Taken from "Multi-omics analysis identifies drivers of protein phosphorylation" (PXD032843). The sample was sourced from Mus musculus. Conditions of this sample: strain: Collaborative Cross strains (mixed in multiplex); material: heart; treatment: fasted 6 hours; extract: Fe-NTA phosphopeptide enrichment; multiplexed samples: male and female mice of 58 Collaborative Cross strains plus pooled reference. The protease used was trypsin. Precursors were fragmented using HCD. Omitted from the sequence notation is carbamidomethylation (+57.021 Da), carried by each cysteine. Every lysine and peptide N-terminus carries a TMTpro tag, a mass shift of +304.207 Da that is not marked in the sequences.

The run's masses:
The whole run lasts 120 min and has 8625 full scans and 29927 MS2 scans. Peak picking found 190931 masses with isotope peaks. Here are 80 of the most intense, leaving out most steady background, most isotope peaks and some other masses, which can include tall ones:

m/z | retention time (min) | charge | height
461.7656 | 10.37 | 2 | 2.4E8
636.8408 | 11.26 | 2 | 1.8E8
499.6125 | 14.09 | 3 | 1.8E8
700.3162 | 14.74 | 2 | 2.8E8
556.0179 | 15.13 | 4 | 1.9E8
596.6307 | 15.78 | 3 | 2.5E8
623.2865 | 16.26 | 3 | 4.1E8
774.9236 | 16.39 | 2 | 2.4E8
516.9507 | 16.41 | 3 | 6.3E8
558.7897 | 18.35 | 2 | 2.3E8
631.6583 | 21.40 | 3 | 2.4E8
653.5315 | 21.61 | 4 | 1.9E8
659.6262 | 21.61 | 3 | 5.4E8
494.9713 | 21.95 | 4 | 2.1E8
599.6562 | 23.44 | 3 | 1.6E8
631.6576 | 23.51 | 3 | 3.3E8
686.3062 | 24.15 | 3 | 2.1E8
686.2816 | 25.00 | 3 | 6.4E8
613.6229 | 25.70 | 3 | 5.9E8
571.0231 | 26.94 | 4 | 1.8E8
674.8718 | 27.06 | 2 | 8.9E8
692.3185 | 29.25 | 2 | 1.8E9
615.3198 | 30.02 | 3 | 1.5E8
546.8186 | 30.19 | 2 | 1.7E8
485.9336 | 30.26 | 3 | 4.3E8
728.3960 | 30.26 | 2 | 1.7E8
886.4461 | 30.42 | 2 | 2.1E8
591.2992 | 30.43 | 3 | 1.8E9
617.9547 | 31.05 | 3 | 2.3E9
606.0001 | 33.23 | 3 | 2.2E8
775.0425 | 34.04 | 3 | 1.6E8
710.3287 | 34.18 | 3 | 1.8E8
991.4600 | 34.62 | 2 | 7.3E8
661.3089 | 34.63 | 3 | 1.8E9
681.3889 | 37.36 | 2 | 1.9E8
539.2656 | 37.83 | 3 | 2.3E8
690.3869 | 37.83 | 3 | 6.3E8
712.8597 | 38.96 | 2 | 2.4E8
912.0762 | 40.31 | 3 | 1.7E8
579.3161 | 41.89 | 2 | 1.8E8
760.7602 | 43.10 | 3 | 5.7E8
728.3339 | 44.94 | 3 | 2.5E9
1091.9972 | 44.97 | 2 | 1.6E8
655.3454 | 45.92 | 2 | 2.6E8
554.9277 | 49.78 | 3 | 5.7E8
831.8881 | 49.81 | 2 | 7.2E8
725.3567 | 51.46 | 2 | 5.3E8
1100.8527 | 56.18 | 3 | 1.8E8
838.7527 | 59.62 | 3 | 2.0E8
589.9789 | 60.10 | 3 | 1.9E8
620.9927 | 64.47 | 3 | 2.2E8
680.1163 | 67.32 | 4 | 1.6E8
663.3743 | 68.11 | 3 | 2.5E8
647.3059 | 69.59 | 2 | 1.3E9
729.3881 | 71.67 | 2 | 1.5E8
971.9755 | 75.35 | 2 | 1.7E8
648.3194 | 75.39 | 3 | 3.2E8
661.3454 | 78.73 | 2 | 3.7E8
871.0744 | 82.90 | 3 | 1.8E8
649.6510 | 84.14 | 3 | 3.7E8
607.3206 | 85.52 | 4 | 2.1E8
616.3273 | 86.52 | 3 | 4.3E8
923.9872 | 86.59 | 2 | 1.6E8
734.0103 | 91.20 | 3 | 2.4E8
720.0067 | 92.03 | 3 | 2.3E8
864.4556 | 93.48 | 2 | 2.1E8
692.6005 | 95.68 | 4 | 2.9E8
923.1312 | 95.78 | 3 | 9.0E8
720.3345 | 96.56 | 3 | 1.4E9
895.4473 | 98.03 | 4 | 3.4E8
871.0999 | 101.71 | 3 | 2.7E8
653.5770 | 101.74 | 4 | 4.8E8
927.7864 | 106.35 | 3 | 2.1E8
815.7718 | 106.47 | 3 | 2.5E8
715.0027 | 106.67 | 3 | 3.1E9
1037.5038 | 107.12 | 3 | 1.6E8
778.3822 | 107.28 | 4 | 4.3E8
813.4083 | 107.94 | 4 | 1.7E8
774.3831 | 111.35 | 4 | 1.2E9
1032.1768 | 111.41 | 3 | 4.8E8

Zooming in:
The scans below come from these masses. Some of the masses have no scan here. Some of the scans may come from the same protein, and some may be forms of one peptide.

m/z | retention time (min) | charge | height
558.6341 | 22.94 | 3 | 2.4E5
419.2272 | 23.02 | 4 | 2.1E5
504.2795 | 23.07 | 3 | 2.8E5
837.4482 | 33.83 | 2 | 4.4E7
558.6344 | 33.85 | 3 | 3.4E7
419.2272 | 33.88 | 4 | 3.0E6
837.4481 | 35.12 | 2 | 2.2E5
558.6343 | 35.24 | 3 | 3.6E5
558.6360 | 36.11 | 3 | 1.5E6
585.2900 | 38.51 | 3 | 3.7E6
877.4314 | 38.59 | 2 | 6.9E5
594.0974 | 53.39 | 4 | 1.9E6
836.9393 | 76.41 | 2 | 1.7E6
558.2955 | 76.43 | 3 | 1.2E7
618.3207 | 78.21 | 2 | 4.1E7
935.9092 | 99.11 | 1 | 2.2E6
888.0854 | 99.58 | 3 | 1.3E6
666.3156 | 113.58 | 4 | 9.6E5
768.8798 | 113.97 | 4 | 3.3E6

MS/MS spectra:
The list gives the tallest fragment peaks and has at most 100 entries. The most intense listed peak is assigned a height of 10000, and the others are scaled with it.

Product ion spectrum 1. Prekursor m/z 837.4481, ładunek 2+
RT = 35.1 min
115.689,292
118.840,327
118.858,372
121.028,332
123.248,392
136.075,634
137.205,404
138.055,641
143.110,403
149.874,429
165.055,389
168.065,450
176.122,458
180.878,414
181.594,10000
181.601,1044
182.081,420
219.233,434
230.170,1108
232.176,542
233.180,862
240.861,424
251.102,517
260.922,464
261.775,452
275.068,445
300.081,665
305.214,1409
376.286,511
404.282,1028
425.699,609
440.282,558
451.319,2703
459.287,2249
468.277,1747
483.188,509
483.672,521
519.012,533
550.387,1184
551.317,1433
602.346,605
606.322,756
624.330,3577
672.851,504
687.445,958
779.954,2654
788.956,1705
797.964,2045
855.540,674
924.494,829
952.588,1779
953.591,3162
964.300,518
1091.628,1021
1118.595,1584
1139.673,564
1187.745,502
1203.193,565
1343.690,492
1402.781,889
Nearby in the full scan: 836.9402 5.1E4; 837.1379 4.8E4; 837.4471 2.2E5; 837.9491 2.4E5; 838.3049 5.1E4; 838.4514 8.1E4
Matches:
#1 YSS[+79.9663]PPAHVK	0.90
#2 YS[+79.9663]SPPAHVK	0.05
Too few site-determining ions to place the modification firmly.
From: Titin (Ttn, A2ASS6)
Fragment assignments (best match): 136.075 (imm(Y)), 305.214 (whole tag), 440.282 (a1), 451.319 (y1), 468.277 (b1), 550.387 (y2), 624.330 (b3-H3PO4), 687.445 (y3), 855.540 (y5), 952.588 (y6)

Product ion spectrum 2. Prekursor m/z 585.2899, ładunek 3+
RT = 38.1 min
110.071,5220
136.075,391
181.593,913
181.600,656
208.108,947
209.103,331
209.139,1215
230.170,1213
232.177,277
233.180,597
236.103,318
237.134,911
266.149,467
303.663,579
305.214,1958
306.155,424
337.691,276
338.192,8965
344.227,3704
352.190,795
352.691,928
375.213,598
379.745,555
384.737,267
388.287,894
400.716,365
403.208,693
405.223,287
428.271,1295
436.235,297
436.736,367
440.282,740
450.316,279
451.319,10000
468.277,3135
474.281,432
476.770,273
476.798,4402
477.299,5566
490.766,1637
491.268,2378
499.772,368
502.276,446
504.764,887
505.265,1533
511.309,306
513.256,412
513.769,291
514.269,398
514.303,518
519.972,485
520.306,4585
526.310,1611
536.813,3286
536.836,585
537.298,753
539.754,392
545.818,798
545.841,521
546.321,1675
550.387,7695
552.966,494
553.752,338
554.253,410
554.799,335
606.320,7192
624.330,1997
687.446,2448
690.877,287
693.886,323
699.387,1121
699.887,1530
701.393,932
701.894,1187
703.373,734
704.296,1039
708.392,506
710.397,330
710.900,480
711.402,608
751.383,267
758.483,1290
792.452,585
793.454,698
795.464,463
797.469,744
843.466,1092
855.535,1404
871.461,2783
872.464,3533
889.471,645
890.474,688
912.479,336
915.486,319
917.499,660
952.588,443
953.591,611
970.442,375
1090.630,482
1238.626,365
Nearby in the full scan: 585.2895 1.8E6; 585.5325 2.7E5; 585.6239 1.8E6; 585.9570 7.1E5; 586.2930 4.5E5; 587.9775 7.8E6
Compared with scan 1, the neutral mass is about 79.97 Da heavier. Shared peaks include scan 1's b1, y1, y2, y3, y5 and y6.
Matches:
#1 YS[+79.9663]S[+79.9663]PPAHVK	0.99
From: Titin (Ttn, A2ASS6)
Fragment assignments: 110.071 (imm(H)), 136.075 (imm(Y)), 266.149 (int PPA), 305.214 (whole tag), 306.155 (int PAH), 344.227 (y3(2+)), 379.745 (y4(2+)), 403.208 (int PPAH), 405.223 (int PAHV), 428.271 (y5(2+)), 440.282 (a1), 451.319 (y1), 468.277 (b1), 476.798 (y6(2+)), 502.276 (int PPAHV), 511.309 (y7-H3PO4(2+)), 537.298 (b2-H3PO4), 550.387 (y2), 553.752 (b7-H3PO4(2+)), 554.253 (b7-H3PO4(2+) isotope), 687.446 (y3), 704.296 (b3-H3PO4), 758.483 (y4), 855.535 (y5), 952.588 (y6)

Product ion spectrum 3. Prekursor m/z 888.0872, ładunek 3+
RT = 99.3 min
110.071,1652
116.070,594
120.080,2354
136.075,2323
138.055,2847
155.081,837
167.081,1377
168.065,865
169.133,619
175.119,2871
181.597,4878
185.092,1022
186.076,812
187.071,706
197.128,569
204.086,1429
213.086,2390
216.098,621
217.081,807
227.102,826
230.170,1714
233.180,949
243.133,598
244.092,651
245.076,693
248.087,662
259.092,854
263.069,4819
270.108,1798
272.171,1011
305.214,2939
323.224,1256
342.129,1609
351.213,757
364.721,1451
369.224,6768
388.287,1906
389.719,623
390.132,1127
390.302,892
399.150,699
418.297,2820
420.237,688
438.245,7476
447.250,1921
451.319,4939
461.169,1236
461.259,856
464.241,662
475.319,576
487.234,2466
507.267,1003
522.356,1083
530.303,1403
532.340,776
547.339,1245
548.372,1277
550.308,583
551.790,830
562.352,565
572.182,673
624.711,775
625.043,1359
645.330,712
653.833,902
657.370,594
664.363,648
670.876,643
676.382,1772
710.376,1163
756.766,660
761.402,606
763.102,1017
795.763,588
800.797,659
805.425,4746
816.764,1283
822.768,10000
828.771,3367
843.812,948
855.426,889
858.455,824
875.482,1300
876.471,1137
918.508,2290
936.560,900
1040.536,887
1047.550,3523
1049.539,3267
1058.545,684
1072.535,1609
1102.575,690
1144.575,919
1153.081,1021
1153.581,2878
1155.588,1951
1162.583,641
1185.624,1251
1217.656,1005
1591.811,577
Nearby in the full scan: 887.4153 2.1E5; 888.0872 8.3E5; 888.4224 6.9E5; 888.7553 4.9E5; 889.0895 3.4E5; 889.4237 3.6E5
Matches:
#1 LEEELELGFSAS[+79.9663]PPSRS[+79.9663]PPR	0.75
#2 LEEELELGFSAS[+79.9663]PPS[+79.9663]RSPPR	0.15
#3 LEEELELGFS[+79.9663]ASPPSRS[+79.9663]PPR	0.05
Too few site-determining ions to place the modification firmly.
From: Titin (Ttn, A2ASS6)
Fragment assignments (best match): 120.080 (imm(F)), 175.119 (y1), 272.171 (y2), 305.214 (whole tag), 351.213 (y3-H2O), 369.224 (y3), 389.719 (y7-H3PO4(2+)), 390.302 (a1), 418.297 (b1), 438.245 (y4-H3PO4), 487.234 (y8(2+)), 547.339 (b2), 676.382 (b3), 805.425 (b4), 855.426 (parent-H3PO4(3+)), 875.482 (y8-H3PO4), 918.508 (b5), 1047.550 (b6), 1217.656 (b8), 1591.811 (b12-H3PO4)

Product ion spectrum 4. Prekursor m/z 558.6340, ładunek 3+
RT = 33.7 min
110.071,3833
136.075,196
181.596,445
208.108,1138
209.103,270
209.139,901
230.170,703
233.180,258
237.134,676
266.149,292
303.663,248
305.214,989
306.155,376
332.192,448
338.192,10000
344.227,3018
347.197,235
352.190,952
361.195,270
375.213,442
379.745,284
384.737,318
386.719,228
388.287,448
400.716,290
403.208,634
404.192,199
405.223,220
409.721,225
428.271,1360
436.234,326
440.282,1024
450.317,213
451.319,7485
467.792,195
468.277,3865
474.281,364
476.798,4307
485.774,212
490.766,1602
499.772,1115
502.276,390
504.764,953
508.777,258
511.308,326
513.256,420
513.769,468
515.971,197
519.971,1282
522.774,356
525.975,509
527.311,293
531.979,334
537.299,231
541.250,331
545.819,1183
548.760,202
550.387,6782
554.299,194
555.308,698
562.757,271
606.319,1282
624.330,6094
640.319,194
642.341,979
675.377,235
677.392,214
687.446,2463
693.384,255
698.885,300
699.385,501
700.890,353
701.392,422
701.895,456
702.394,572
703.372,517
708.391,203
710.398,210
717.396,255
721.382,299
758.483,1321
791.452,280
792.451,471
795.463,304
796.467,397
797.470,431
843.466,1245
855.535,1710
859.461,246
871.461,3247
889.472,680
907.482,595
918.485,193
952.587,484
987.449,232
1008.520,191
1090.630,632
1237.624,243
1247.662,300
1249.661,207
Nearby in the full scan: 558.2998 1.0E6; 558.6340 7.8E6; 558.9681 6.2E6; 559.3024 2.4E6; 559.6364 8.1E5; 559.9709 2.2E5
Same neutral mass as scan 1, at another charge. Recurring here: that scan's b1, y1, y2, y3, y5 and y6.
Matches:
#1 YSS[+79.9663]PPAHVK	0.99
From: Titin (Ttn, A2ASS6)
Fragment assignments: 110.071 (imm(H)), 136.075 (imm(Y)), 209.103 (int AH), 209.139 (int HV-CO), 237.134 (int HV), 266.149 (int PPA), 305.214 (whole tag), 306.155 (int PAH), 344.227 (y3(2+)), 379.745 (y4(2+)), 403.208 (int PPAH), 405.223 (int PAHV), 428.271 (y5(2+)), 440.282 (a1), 451.319 (y1), 468.277 (b1), 476.798 (y6(2+)), 502.276 (int PPAHV), 511.308 (y7-H3PO4(2+)), 513.769 (b7-H3PO4(2+)), 525.975 (parent-H3PO4(3+)), 527.311 (a2), 537.299 (b2-H2O), 550.387 (y2), 555.308 (b2), 562.757 (b7(2+)), 624.330 (b3-H3PO4), 687.446 (y3), 721.382 (b4-H3PO4), 758.483 (y4), 855.535 (y5), 889.472 (b6-H3PO4), 952.587 (y6), 987.449 (b6)

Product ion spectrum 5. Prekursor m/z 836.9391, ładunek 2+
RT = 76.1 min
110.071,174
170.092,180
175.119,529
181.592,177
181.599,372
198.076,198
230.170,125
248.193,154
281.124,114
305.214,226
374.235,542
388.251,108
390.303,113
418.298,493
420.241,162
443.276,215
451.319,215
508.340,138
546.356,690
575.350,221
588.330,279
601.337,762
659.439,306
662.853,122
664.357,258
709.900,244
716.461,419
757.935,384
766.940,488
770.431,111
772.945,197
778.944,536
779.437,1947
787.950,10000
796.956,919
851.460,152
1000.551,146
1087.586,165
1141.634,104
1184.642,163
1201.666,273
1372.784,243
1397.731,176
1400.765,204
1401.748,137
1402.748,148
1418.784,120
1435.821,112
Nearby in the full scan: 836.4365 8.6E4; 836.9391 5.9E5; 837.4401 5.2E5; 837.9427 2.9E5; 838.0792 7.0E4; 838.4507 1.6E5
Matches:
#1 S[+79.9663]PPRFELSSLR	0.90
From: Titin (Ttn, A2ASS6)
Fragment assignments: 175.119 (y1), 305.214 (whole tag), 575.350 (y5), 601.337 (y10(2+)), 787.950 (parent-H3PO4(2+)), 851.460 (y7), 1000.551 (b6-H3PO4), 1087.586 (y9-NH3), 1184.642 (y10-NH3), 1201.666 (y10)

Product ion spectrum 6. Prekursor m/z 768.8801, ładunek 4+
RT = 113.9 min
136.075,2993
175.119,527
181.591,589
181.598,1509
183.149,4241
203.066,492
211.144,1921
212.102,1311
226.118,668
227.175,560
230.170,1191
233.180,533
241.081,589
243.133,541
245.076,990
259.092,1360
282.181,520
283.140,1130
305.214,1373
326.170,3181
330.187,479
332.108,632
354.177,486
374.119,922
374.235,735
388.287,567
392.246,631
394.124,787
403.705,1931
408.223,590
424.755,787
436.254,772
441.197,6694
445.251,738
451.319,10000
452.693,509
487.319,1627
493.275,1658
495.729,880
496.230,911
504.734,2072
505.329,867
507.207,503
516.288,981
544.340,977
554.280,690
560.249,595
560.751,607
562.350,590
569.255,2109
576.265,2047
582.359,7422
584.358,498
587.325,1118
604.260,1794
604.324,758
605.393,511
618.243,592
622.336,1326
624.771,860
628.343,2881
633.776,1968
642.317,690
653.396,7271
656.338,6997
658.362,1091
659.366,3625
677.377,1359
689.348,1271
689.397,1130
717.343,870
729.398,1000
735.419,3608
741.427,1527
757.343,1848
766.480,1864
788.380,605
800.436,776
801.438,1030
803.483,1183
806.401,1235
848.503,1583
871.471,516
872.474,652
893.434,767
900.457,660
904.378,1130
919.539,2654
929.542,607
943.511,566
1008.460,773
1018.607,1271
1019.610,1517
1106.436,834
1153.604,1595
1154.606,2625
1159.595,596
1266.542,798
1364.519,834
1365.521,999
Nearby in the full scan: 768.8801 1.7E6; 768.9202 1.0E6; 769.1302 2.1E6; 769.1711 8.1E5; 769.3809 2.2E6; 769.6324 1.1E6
Matches:
#1 S[+79.9663]LGDM[+15.9949]SDEELLLPIDDYLAMK	0.99
From: Titin (Ttn, A2ASS6)
Fragment assignments: 136.075 (imm(Y)), 305.214 (whole tag), 326.170 (int PID), 332.108 (int SDE), 374.119 (int DEE), 394.124 (int DDY), 441.197 (int PIDD), 451.319 (y1), 487.319 (b2-H3PO4), 507.207 (int IDDY), 544.340 (b3-H3PO4), 582.359 (y2), 604.260 (int PIDDY), 642.317 (b3), 653.396 (y3), 659.366 (b4-H3PO4), 717.343 (int PIDDYL), 757.343 (b4), 766.480 (y4), 806.401 (b5-H3PO4), 893.434 (b6-H3PO4), 904.378 (b5), 929.542 (y5), 1008.460 (b7-H3PO4), 1106.436 (b7), 1159.595 (y7), 1266.542 (b9-H3PO4), 1364.519 (b9), 1365.521 (b9 isotope)

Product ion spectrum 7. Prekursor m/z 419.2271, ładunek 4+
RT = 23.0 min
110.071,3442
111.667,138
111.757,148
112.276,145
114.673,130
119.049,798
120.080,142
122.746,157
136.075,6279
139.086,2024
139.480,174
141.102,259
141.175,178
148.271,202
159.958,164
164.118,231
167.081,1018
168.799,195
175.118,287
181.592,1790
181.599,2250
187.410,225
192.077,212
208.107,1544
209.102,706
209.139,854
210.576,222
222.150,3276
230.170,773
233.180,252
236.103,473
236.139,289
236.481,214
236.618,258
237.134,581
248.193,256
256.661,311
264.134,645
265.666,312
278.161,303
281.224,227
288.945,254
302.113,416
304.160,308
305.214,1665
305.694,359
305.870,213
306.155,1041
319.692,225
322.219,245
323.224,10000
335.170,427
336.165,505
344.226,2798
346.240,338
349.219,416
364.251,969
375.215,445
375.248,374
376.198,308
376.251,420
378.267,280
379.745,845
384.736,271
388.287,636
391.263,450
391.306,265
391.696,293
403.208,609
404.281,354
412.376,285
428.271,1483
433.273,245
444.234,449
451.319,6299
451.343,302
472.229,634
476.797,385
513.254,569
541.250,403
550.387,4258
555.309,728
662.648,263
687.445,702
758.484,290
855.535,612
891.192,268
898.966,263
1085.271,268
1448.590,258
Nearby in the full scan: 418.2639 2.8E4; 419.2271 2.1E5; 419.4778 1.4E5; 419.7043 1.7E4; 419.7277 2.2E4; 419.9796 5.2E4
Same neutral mass as scan 4, in a different charge state, but 11 min earlier. Shared peaks include scan 4's y2, y3, y3(2+), y4, y4(2+), y5, y5(2+) and y6(2+).
Matches:
#1 YSS[+79.9663]PPAHVK	0.99
From: Titin (Ttn, A2ASS6)
Fragment assignments: 110.071 (imm(H)), 136.075 (imm(Y)), 305.214 (whole tag), 306.155 (int PAH), 344.226 (y3(2+)), 379.745 (y4(2+)), 403.208 (int PPAH), 428.271 (y5(2+)), 451.319 (y1), 476.797 (y6(2+)), 550.387 (y2), 555.309 (b2), 687.445 (y3), 758.484 (y4), 855.535 (y5)

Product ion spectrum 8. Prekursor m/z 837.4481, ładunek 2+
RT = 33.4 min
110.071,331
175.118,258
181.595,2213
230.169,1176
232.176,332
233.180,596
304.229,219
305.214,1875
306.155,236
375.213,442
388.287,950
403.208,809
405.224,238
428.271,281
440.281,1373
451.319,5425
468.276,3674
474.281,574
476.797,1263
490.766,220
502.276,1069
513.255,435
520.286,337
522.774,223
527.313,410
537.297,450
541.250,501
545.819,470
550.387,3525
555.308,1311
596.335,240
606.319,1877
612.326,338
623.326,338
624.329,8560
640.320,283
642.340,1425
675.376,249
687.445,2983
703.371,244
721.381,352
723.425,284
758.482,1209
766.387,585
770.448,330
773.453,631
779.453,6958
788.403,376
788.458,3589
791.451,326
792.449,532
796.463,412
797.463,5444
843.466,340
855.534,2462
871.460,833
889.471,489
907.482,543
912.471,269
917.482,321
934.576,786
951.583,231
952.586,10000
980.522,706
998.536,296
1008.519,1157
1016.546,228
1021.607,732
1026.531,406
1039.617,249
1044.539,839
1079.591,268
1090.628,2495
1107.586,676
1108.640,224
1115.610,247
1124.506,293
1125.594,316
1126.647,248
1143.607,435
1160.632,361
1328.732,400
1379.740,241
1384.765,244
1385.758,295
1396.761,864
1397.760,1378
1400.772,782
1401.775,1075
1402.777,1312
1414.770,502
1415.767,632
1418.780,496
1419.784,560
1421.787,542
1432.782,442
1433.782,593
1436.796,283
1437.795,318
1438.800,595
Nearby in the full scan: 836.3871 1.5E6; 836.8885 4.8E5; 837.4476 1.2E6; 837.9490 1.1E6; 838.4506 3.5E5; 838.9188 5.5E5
Same precursor as scan 1, but 2 min earlier. Shared peaks include that scan's b1, y1, y2, y3, y5 and y6.
Matches:
#1 YSS[+79.9663]PPAHVK	0.99
From: Titin (Ttn, A2ASS6)
Fragment assignments: 110.071 (imm(H)), 305.214 (whole tag), 306.155 (int PAH), 403.208 (int PPAH), 405.224 (int PAHV), 428.271 (y5(2+)), 440.281 (a1), 451.319 (y1), 468.276 (b1), 476.797 (y6(2+)), 502.276 (int PPAHV), 527.313 (a2), 537.297 (b2-H2O), 550.387 (y2), 555.308 (b2), 624.329 (b3-H3PO4), 687.445 (y3), 721.381 (b4-H3PO4), 758.482 (y4), 788.458 (parent-H3PO4(2+)), 855.534 (y5), 889.471 (b6-H3PO4), 952.586 (y6), 1021.607 (y7-H3PO4), 1026.531 (b7-H3PO4), 1108.640 (y8-H3PO4), 1124.506 (b7), 1125.594 (b8-H3PO4)

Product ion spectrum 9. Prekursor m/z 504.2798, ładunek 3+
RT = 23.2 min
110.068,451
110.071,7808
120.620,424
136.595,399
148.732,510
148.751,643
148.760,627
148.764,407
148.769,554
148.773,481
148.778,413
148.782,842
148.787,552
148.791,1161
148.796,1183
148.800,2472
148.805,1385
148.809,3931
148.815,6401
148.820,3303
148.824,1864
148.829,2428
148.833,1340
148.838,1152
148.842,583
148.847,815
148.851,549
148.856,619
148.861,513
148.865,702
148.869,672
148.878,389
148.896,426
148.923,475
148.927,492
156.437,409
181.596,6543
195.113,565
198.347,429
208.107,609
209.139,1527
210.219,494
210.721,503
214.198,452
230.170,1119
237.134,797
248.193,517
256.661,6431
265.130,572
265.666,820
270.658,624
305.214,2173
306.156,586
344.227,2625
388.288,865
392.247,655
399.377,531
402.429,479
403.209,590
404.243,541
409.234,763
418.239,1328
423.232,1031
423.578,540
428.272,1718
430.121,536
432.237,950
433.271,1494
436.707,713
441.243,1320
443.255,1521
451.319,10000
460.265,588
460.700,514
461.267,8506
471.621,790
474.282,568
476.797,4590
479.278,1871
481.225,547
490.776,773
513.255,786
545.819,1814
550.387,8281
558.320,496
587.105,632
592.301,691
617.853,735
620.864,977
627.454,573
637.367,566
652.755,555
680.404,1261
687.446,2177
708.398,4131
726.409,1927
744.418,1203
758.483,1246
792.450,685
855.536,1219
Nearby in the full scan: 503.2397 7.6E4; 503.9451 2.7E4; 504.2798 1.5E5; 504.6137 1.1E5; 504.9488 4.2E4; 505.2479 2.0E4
Compared with scan 7, the neutral mass is about 163.06 Da lighter. Recurring here: scan 7's y1, y2, y3, y3(2+), y4, y5, y5(2+) and y6(2+). Shifted by that mass: scan 7's b2 to 392.247 (b1 here).
Matches:
#1 SS[+79.9663]PPAHVK	0.98
From: Titin (Ttn, A2ASS6)
Fragment assignments: 110.071 (imm(H)), 305.214 (whole tag), 306.156 (int PAH), 344.227 (y3(2+)), 392.247 (b1), 403.209 (int PPAH), 428.272 (y5(2+)), 432.237 (b6-H3PO4(2+)), 451.319 (y1), 461.267 (b2-H3PO4), 471.621 (parent-H3PO4(3+)), 476.797 (y6(2+)), 481.225 (b6(2+)), 550.387 (y2), 558.320 (b3-H3PO4), 687.446 (y3), 726.409 (b5-H3PO4), 758.483 (y4), 855.536 (y5)

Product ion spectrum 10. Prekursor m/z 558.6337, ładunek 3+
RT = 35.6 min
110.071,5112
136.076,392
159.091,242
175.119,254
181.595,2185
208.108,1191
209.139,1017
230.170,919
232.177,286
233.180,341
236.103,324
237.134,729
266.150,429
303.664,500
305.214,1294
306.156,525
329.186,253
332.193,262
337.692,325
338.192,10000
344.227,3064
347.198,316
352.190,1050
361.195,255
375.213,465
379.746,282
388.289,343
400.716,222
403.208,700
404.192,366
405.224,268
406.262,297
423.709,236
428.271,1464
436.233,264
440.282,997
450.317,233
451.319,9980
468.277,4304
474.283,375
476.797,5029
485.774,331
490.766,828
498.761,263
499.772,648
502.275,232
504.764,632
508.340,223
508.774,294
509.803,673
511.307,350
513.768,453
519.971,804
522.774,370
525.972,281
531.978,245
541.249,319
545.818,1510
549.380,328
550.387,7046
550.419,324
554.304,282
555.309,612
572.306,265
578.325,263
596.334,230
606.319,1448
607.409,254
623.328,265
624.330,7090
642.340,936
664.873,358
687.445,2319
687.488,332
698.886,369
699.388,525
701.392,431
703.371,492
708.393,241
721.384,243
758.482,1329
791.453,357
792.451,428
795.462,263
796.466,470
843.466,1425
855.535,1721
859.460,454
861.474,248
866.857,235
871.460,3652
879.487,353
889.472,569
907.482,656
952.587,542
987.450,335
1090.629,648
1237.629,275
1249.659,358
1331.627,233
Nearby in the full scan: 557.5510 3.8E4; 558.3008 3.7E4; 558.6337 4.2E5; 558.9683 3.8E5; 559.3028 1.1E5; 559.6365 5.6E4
Same neutral mass as scan 7, at another charge, but 13 min later. Shared peaks include scan 7's y2, y3, y3(2+), y4, y4(2+), y5, y5(2+) and y6(2+).
Matches:
#1 YSS[+79.9663]PPAHVK	0.99
From: Titin (Ttn, A2ASS6)
Fragment assignments: 110.071 (imm(H)), 136.076 (imm(Y)), 209.139 (int HV-CO), 237.134 (int HV), 266.150 (int PPA), 305.214 (whole tag), 306.156 (int PAH), 344.227 (y3(2+)), 379.746 (y4(2+)), 403.208 (int PPAH), 405.224 (int PAHV), 428.271 (y5(2+)), 440.282 (a1), 451.319 (y1), 468.277 (b1), 476.797 (y6(2+)), 502.275 (int PPAHV), 511.307 (y7-H3PO4(2+)), 513.768 (b7-H3PO4(2+)), 525.972 (parent-H3PO4(3+)), 550.387 (y2), 555.309 (b2), 624.330 (b3-H3PO4), 687.445 (y3), 721.384 (b4-H3PO4), 758.482 (y4), 855.535 (y5), 889.472 (b6-H3PO4), 952.587 (y6), 987.450 (b6)

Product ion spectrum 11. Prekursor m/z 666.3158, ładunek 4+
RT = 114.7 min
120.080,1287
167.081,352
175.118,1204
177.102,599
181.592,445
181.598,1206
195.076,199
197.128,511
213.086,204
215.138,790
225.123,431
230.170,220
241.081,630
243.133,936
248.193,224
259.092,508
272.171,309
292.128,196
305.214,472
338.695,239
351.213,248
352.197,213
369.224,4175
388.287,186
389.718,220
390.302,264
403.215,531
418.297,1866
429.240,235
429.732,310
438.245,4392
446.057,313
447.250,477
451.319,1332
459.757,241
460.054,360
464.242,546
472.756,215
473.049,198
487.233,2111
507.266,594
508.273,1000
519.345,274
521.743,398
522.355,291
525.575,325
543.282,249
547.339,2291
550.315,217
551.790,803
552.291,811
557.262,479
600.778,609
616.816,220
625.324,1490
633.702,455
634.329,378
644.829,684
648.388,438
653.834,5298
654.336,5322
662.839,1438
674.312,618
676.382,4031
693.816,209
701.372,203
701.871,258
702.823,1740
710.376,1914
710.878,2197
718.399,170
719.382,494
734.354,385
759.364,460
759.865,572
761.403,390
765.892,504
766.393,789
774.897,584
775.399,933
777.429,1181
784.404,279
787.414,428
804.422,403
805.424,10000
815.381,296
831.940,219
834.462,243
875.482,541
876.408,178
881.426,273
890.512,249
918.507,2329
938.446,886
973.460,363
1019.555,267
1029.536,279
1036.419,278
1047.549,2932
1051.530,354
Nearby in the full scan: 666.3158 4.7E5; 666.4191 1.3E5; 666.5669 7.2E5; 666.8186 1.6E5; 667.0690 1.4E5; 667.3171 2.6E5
Matches:
#1 LEEELELGFSAS[+79.9663]PPSRS[+79.9663]PPR	0.60
#2 LEEELELGFSAS[+79.9663]PPS[+79.9663]RSPPR	0.40
Too few site-determining ions to place the modification firmly.
From: Titin (Ttn, A2ASS6)
Fragment assignments (best match): 120.080 (imm(F)), 175.118 (y1), 215.138 (int EL-CO), 225.123 (int EL-H2O), 241.081 (int EE-H2O), 243.133 (int EL), 259.092 (int EE), 272.171 (y2), 292.128 (int GFS), 305.214 (whole tag), 351.213 (y3-H2O), 352.197 (y3-NH3), 369.224 (y3), 389.718 (y7-H3PO4(2+)), 390.302 (a1), 418.297 (b1), 438.245 (y4-H3PO4), 487.233 (y8(2+)), 519.345 (a2), 521.743 (y9-H3PO4(2+)), 547.339 (b2), 557.262 (y10-H3PO4(2+)), 600.778 (y11-H3PO4(2+)), 648.388 (a3), 674.312 (y5-H2O), 676.382 (b3), 702.823 (y13-H3PO4(2+)), 759.364 (y14-H3PO4(2+)), 759.865 (y14-H3PO4(2+) isotope), 777.429 (a4), 787.414 (b4-H2O), 805.424 (b4), 875.482 (y8-H3PO4), 876.408 (y7), 890.512 (a5), 918.507 (b5), 973.460 (y8), 1019.555 (a6), 1029.536 (b6-H2O), 1047.549 (b6)

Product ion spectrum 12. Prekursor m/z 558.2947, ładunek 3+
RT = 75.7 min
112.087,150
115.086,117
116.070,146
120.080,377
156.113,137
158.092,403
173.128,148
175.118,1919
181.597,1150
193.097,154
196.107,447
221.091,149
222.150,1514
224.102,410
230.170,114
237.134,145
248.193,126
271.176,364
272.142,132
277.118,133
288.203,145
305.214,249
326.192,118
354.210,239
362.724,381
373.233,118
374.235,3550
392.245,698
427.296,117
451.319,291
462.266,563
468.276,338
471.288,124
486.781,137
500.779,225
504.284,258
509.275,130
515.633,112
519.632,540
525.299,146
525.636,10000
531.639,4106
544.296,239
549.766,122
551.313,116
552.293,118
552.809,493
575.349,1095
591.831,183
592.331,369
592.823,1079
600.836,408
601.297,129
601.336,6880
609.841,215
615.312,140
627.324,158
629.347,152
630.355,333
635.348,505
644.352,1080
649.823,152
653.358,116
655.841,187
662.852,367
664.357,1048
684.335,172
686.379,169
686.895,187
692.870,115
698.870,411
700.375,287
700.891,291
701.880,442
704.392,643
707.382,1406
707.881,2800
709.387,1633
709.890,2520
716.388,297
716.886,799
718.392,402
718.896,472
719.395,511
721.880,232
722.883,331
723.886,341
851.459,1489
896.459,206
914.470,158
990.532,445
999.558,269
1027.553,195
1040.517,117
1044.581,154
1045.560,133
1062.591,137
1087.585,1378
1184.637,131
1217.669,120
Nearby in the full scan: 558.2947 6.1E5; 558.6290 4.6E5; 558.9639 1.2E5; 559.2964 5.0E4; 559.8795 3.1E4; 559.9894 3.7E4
Same neutral mass as scan 5, in a different charge state and at about the same time. The peaks in common include scan 5's y1, y5, y7 and y10(2+).
Matches:
#1 S[+79.9663]PPRFELSSLR	0.99
From: Titin (Ttn, A2ASS6)
Fragment assignments: 112.087 (imm(R-NH3)), 120.080 (imm(F)), 158.092 (y1-NH3), 175.118 (y1), 271.176 (y2-NH3), 277.118 (int FE), 288.203 (y2), 305.214 (whole tag), 362.724 (b4-H3PO4(2+)), 462.266 (y4), 471.288 (b2-H3PO4), 500.779 (b6-H3PO4(2+)), 504.284 (y8(2+)), 525.636 (parent-H3PO4(3+)), 544.296 (y9-NH3(2+)), 549.766 (b6(2+)), 552.293 (parent-H2O(3+)), 552.809 (y9(2+)), 575.349 (y5), 592.331 (y10-H2O(2+)), 592.823 (y10-NH3(2+)), 600.836 (b8-H3PO4(2+)), 601.336 (y10(2+)), 627.324 (int PPRFE), 644.352 (b9-H3PO4(2+)), 649.823 (b8(2+)), 684.335 (b9-H2O(2+)), 686.379 (y6-H2O), 700.891 (b10-H3PO4(2+)), 704.392 (y6), 851.459 (y7), 990.532 (y8-NH3), 1087.585 (y9-NH3), 1184.637 (y10-NH3)

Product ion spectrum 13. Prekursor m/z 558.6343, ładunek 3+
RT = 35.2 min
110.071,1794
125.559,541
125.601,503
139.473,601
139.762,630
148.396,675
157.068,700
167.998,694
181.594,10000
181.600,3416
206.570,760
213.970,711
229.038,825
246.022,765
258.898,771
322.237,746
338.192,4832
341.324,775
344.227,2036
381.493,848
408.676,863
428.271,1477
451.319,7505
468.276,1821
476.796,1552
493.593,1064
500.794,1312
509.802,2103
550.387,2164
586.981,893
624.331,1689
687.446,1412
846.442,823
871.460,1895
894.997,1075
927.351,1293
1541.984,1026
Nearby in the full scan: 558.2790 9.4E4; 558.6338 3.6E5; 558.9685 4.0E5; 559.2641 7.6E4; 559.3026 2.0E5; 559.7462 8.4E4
The same neutral mass as scan 1, at another charge and at about the same time. Shared peaks include that scan's b1, y1, y2 and y3.
Matches:
#1 YSS[+79.9663]PPAHVK	0.85
#2 YS[+79.9663]SPPAHVK	0.15
Too few site-determining ions to place the modification firmly.
From: Titin (Ttn, A2ASS6)
Fragment assignments (best match): 110.071 (imm(H)), 344.227 (y3(2+)), 428.271 (y5(2+)), 451.319 (y1), 468.276 (b1), 476.796 (y6(2+)), 550.387 (y2), 624.331 (b3-H3PO4), 687.446 (y3)

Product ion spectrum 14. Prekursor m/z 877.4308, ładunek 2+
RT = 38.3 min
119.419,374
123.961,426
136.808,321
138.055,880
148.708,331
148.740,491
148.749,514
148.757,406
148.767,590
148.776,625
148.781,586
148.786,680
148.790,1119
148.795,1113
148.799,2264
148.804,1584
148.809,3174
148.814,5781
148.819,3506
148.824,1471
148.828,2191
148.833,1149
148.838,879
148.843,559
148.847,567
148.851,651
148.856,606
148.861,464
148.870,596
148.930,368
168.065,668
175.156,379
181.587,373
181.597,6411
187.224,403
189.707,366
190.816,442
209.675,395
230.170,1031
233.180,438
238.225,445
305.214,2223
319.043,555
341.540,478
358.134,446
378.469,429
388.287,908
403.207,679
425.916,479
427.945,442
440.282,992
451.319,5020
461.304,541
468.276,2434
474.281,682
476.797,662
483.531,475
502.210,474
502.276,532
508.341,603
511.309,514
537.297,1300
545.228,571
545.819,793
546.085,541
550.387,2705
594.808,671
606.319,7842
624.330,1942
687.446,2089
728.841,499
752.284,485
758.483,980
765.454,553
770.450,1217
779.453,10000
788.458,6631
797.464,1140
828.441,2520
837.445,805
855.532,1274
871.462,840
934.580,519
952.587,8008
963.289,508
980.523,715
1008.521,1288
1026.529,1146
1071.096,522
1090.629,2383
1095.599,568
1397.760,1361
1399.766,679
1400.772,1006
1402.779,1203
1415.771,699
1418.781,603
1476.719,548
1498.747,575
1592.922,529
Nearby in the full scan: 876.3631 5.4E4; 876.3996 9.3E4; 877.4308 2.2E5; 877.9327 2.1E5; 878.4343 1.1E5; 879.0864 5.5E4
The same neutral mass as scan 2, at another charge and at about the same time. Shared peaks include that scan's b1, y1, y2, y3, y4, y5, y6 and y6(2+).
Matches:
#1 YS[+79.9663]S[+79.9663]PPAHVK	0.99
From: Titin (Ttn, A2ASS6)
Fragment assignments: 305.214 (whole tag), 403.207 (int PPAH), 440.282 (a1), 451.319 (y1), 468.276 (b1), 476.797 (y6(2+)), 502.276 (int PPAHV), 511.309 (y7-H3PO4(2+)), 537.297 (b2-H3PO4), 550.387 (y2), 594.808 (y8-H3PO4(2+)), 687.446 (y3), 758.483 (y4), 828.441 (parent-H3PO4(2+)), 855.532 (y5), 952.587 (y6)

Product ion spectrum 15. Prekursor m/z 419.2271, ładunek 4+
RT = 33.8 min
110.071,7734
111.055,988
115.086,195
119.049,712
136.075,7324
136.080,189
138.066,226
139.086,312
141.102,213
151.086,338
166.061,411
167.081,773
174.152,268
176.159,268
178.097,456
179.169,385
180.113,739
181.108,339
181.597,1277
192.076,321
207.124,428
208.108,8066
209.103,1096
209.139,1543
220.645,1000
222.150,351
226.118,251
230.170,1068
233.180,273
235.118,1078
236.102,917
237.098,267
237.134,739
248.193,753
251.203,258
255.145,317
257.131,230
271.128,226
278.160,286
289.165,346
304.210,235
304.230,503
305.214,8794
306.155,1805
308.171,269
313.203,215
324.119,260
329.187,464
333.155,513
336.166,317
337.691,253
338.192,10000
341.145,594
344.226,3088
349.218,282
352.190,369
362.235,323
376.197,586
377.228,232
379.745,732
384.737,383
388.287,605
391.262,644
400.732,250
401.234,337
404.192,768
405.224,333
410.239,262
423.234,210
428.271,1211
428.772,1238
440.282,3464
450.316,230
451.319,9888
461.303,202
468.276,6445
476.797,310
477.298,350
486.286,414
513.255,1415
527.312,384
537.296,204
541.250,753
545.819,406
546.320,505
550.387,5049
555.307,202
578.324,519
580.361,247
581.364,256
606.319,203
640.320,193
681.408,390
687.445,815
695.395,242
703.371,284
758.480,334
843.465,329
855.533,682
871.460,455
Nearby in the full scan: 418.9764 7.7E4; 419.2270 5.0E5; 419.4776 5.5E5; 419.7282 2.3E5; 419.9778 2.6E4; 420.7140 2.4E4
Same precursor as scan 7, but 11 min later. Shared peaks include that scan's y2, y3, y3(2+), y4, y4(2+), y5, y5(2+) and y6(2+).
Matches:
#1 YSS[+79.9663]PPAHVK	0.99
From: Titin (Ttn, A2ASS6)
Fragment assignments: 110.071 (imm(H)), 136.075 (imm(Y)), 181.108 (int AH-CO), 209.103 (int AH), 209.139 (int HV-CO), 237.134 (int HV), 305.214 (whole tag), 306.155 (int PAH), 308.171 (int AHV), 344.226 (y3(2+)), 379.745 (y4(2+)), 405.224 (int PAHV), 428.271 (y5(2+)), 428.772 (y5(2+) isotope), 440.282 (a1), 451.319 (y1), 468.276 (b1), 476.797 (y6(2+)), 477.298 (y6(2+) isotope), 527.312 (a2), 537.296 (b2-H2O), 550.387 (y2), 555.307 (b2), 687.445 (y3), 758.480 (y4), 855.533 (y5)

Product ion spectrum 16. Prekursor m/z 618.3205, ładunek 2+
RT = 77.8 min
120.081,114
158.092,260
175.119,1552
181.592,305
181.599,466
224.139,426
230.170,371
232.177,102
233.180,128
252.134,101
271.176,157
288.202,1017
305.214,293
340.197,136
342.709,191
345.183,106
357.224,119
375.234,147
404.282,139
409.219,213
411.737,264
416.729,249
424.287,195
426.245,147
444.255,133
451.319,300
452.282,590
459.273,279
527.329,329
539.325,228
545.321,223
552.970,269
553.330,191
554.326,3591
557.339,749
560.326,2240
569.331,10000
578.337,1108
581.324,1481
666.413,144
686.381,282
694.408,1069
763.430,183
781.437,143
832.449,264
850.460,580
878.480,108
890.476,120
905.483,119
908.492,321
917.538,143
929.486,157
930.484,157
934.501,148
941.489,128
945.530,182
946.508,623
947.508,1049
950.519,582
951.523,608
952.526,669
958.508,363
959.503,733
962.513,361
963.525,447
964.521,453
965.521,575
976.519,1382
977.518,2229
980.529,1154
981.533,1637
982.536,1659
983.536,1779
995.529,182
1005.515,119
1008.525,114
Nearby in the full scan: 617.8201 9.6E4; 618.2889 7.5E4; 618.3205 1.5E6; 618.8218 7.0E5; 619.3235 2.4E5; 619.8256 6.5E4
Matches:
#1 FELSS[+79.9663]LR	0.55
#2 FELS[+79.9663]SLR	0.35
Too few site-determining ions to place the modification firmly.
From: Titin (Ttn, A2ASS6)
Fragment assignments (best match): 120.081 (imm(F)), 158.092 (y1-NH3), 175.119 (y1), 271.176 (y2-NH3), 288.202 (y2), 305.214 (whole tag), 357.224 (y3-H3PO4), 424.287 (a1), 444.255 (y4-H3PO4), 452.282 (b1), 553.330 (a2), 557.339 (y5-H3PO4), 569.331 (parent-H3PO4(2+)), 581.324 (b2), 666.413 (a3), 686.381 (y6-H3PO4), 694.408 (b3), 763.430 (b4-H2O), 781.437 (b4), 850.460 (b5-H3PO4)

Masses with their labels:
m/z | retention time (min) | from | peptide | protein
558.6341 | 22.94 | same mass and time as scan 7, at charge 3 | YSS[+79.9663]PPAHVK | Ttn
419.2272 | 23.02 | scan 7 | YSS[+79.9663]PPAHVK | Ttn
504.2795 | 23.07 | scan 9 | SS[+79.9663]PPAHVK | Ttn
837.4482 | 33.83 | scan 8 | YSS[+79.9663]PPAHVK | Ttn
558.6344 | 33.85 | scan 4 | YSS[+79.9663]PPAHVK | Ttn
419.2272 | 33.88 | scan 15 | YSS[+79.9663]PPAHVK | Ttn
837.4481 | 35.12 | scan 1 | YSS[+79.9663]PPAHVK (site uncertain) | Ttn
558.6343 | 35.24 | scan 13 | YSS[+79.9663]PPAHVK (site uncertain) | Ttn
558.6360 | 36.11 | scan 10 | YSS[+79.9663]PPAHVK | Ttn
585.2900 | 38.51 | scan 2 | YS[+79.9663]S[+79.9663]PPAHVK | Ttn
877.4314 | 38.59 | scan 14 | YS[+79.9663]S[+79.9663]PPAHVK | Ttn
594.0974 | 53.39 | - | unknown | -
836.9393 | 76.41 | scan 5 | S[+79.9663]PPRFELSSLR | Ttn
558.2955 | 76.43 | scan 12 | S[+79.9663]PPRFELSSLR | Ttn
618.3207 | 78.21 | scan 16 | FELSS[+79.9663]LR (site uncertain) | Ttn
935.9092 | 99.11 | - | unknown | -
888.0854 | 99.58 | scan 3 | LEEELELGFSAS[+79.9663]PPSRS[+79.9663]PPR (site uncertain) | Ttn
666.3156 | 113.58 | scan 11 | LEEELELGFSAS[+79.9663]PPSRS[+79.9663]PPR (site uncertain) | Ttn
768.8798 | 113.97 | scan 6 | S[+79.9663]LGDM[+15.9949]SDEELLLPIDDYLAMK | Ttn

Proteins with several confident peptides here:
- Scans 1, 2, 3, 4, 5, 6, 7, 8, 9, 10, 11, 12, 13, 14, 15 and 16: 6 peptides of Titin (Ttn, A2ASS6). These scans cover residues 33875-33895 and 33904-33939 of its 35213 residues.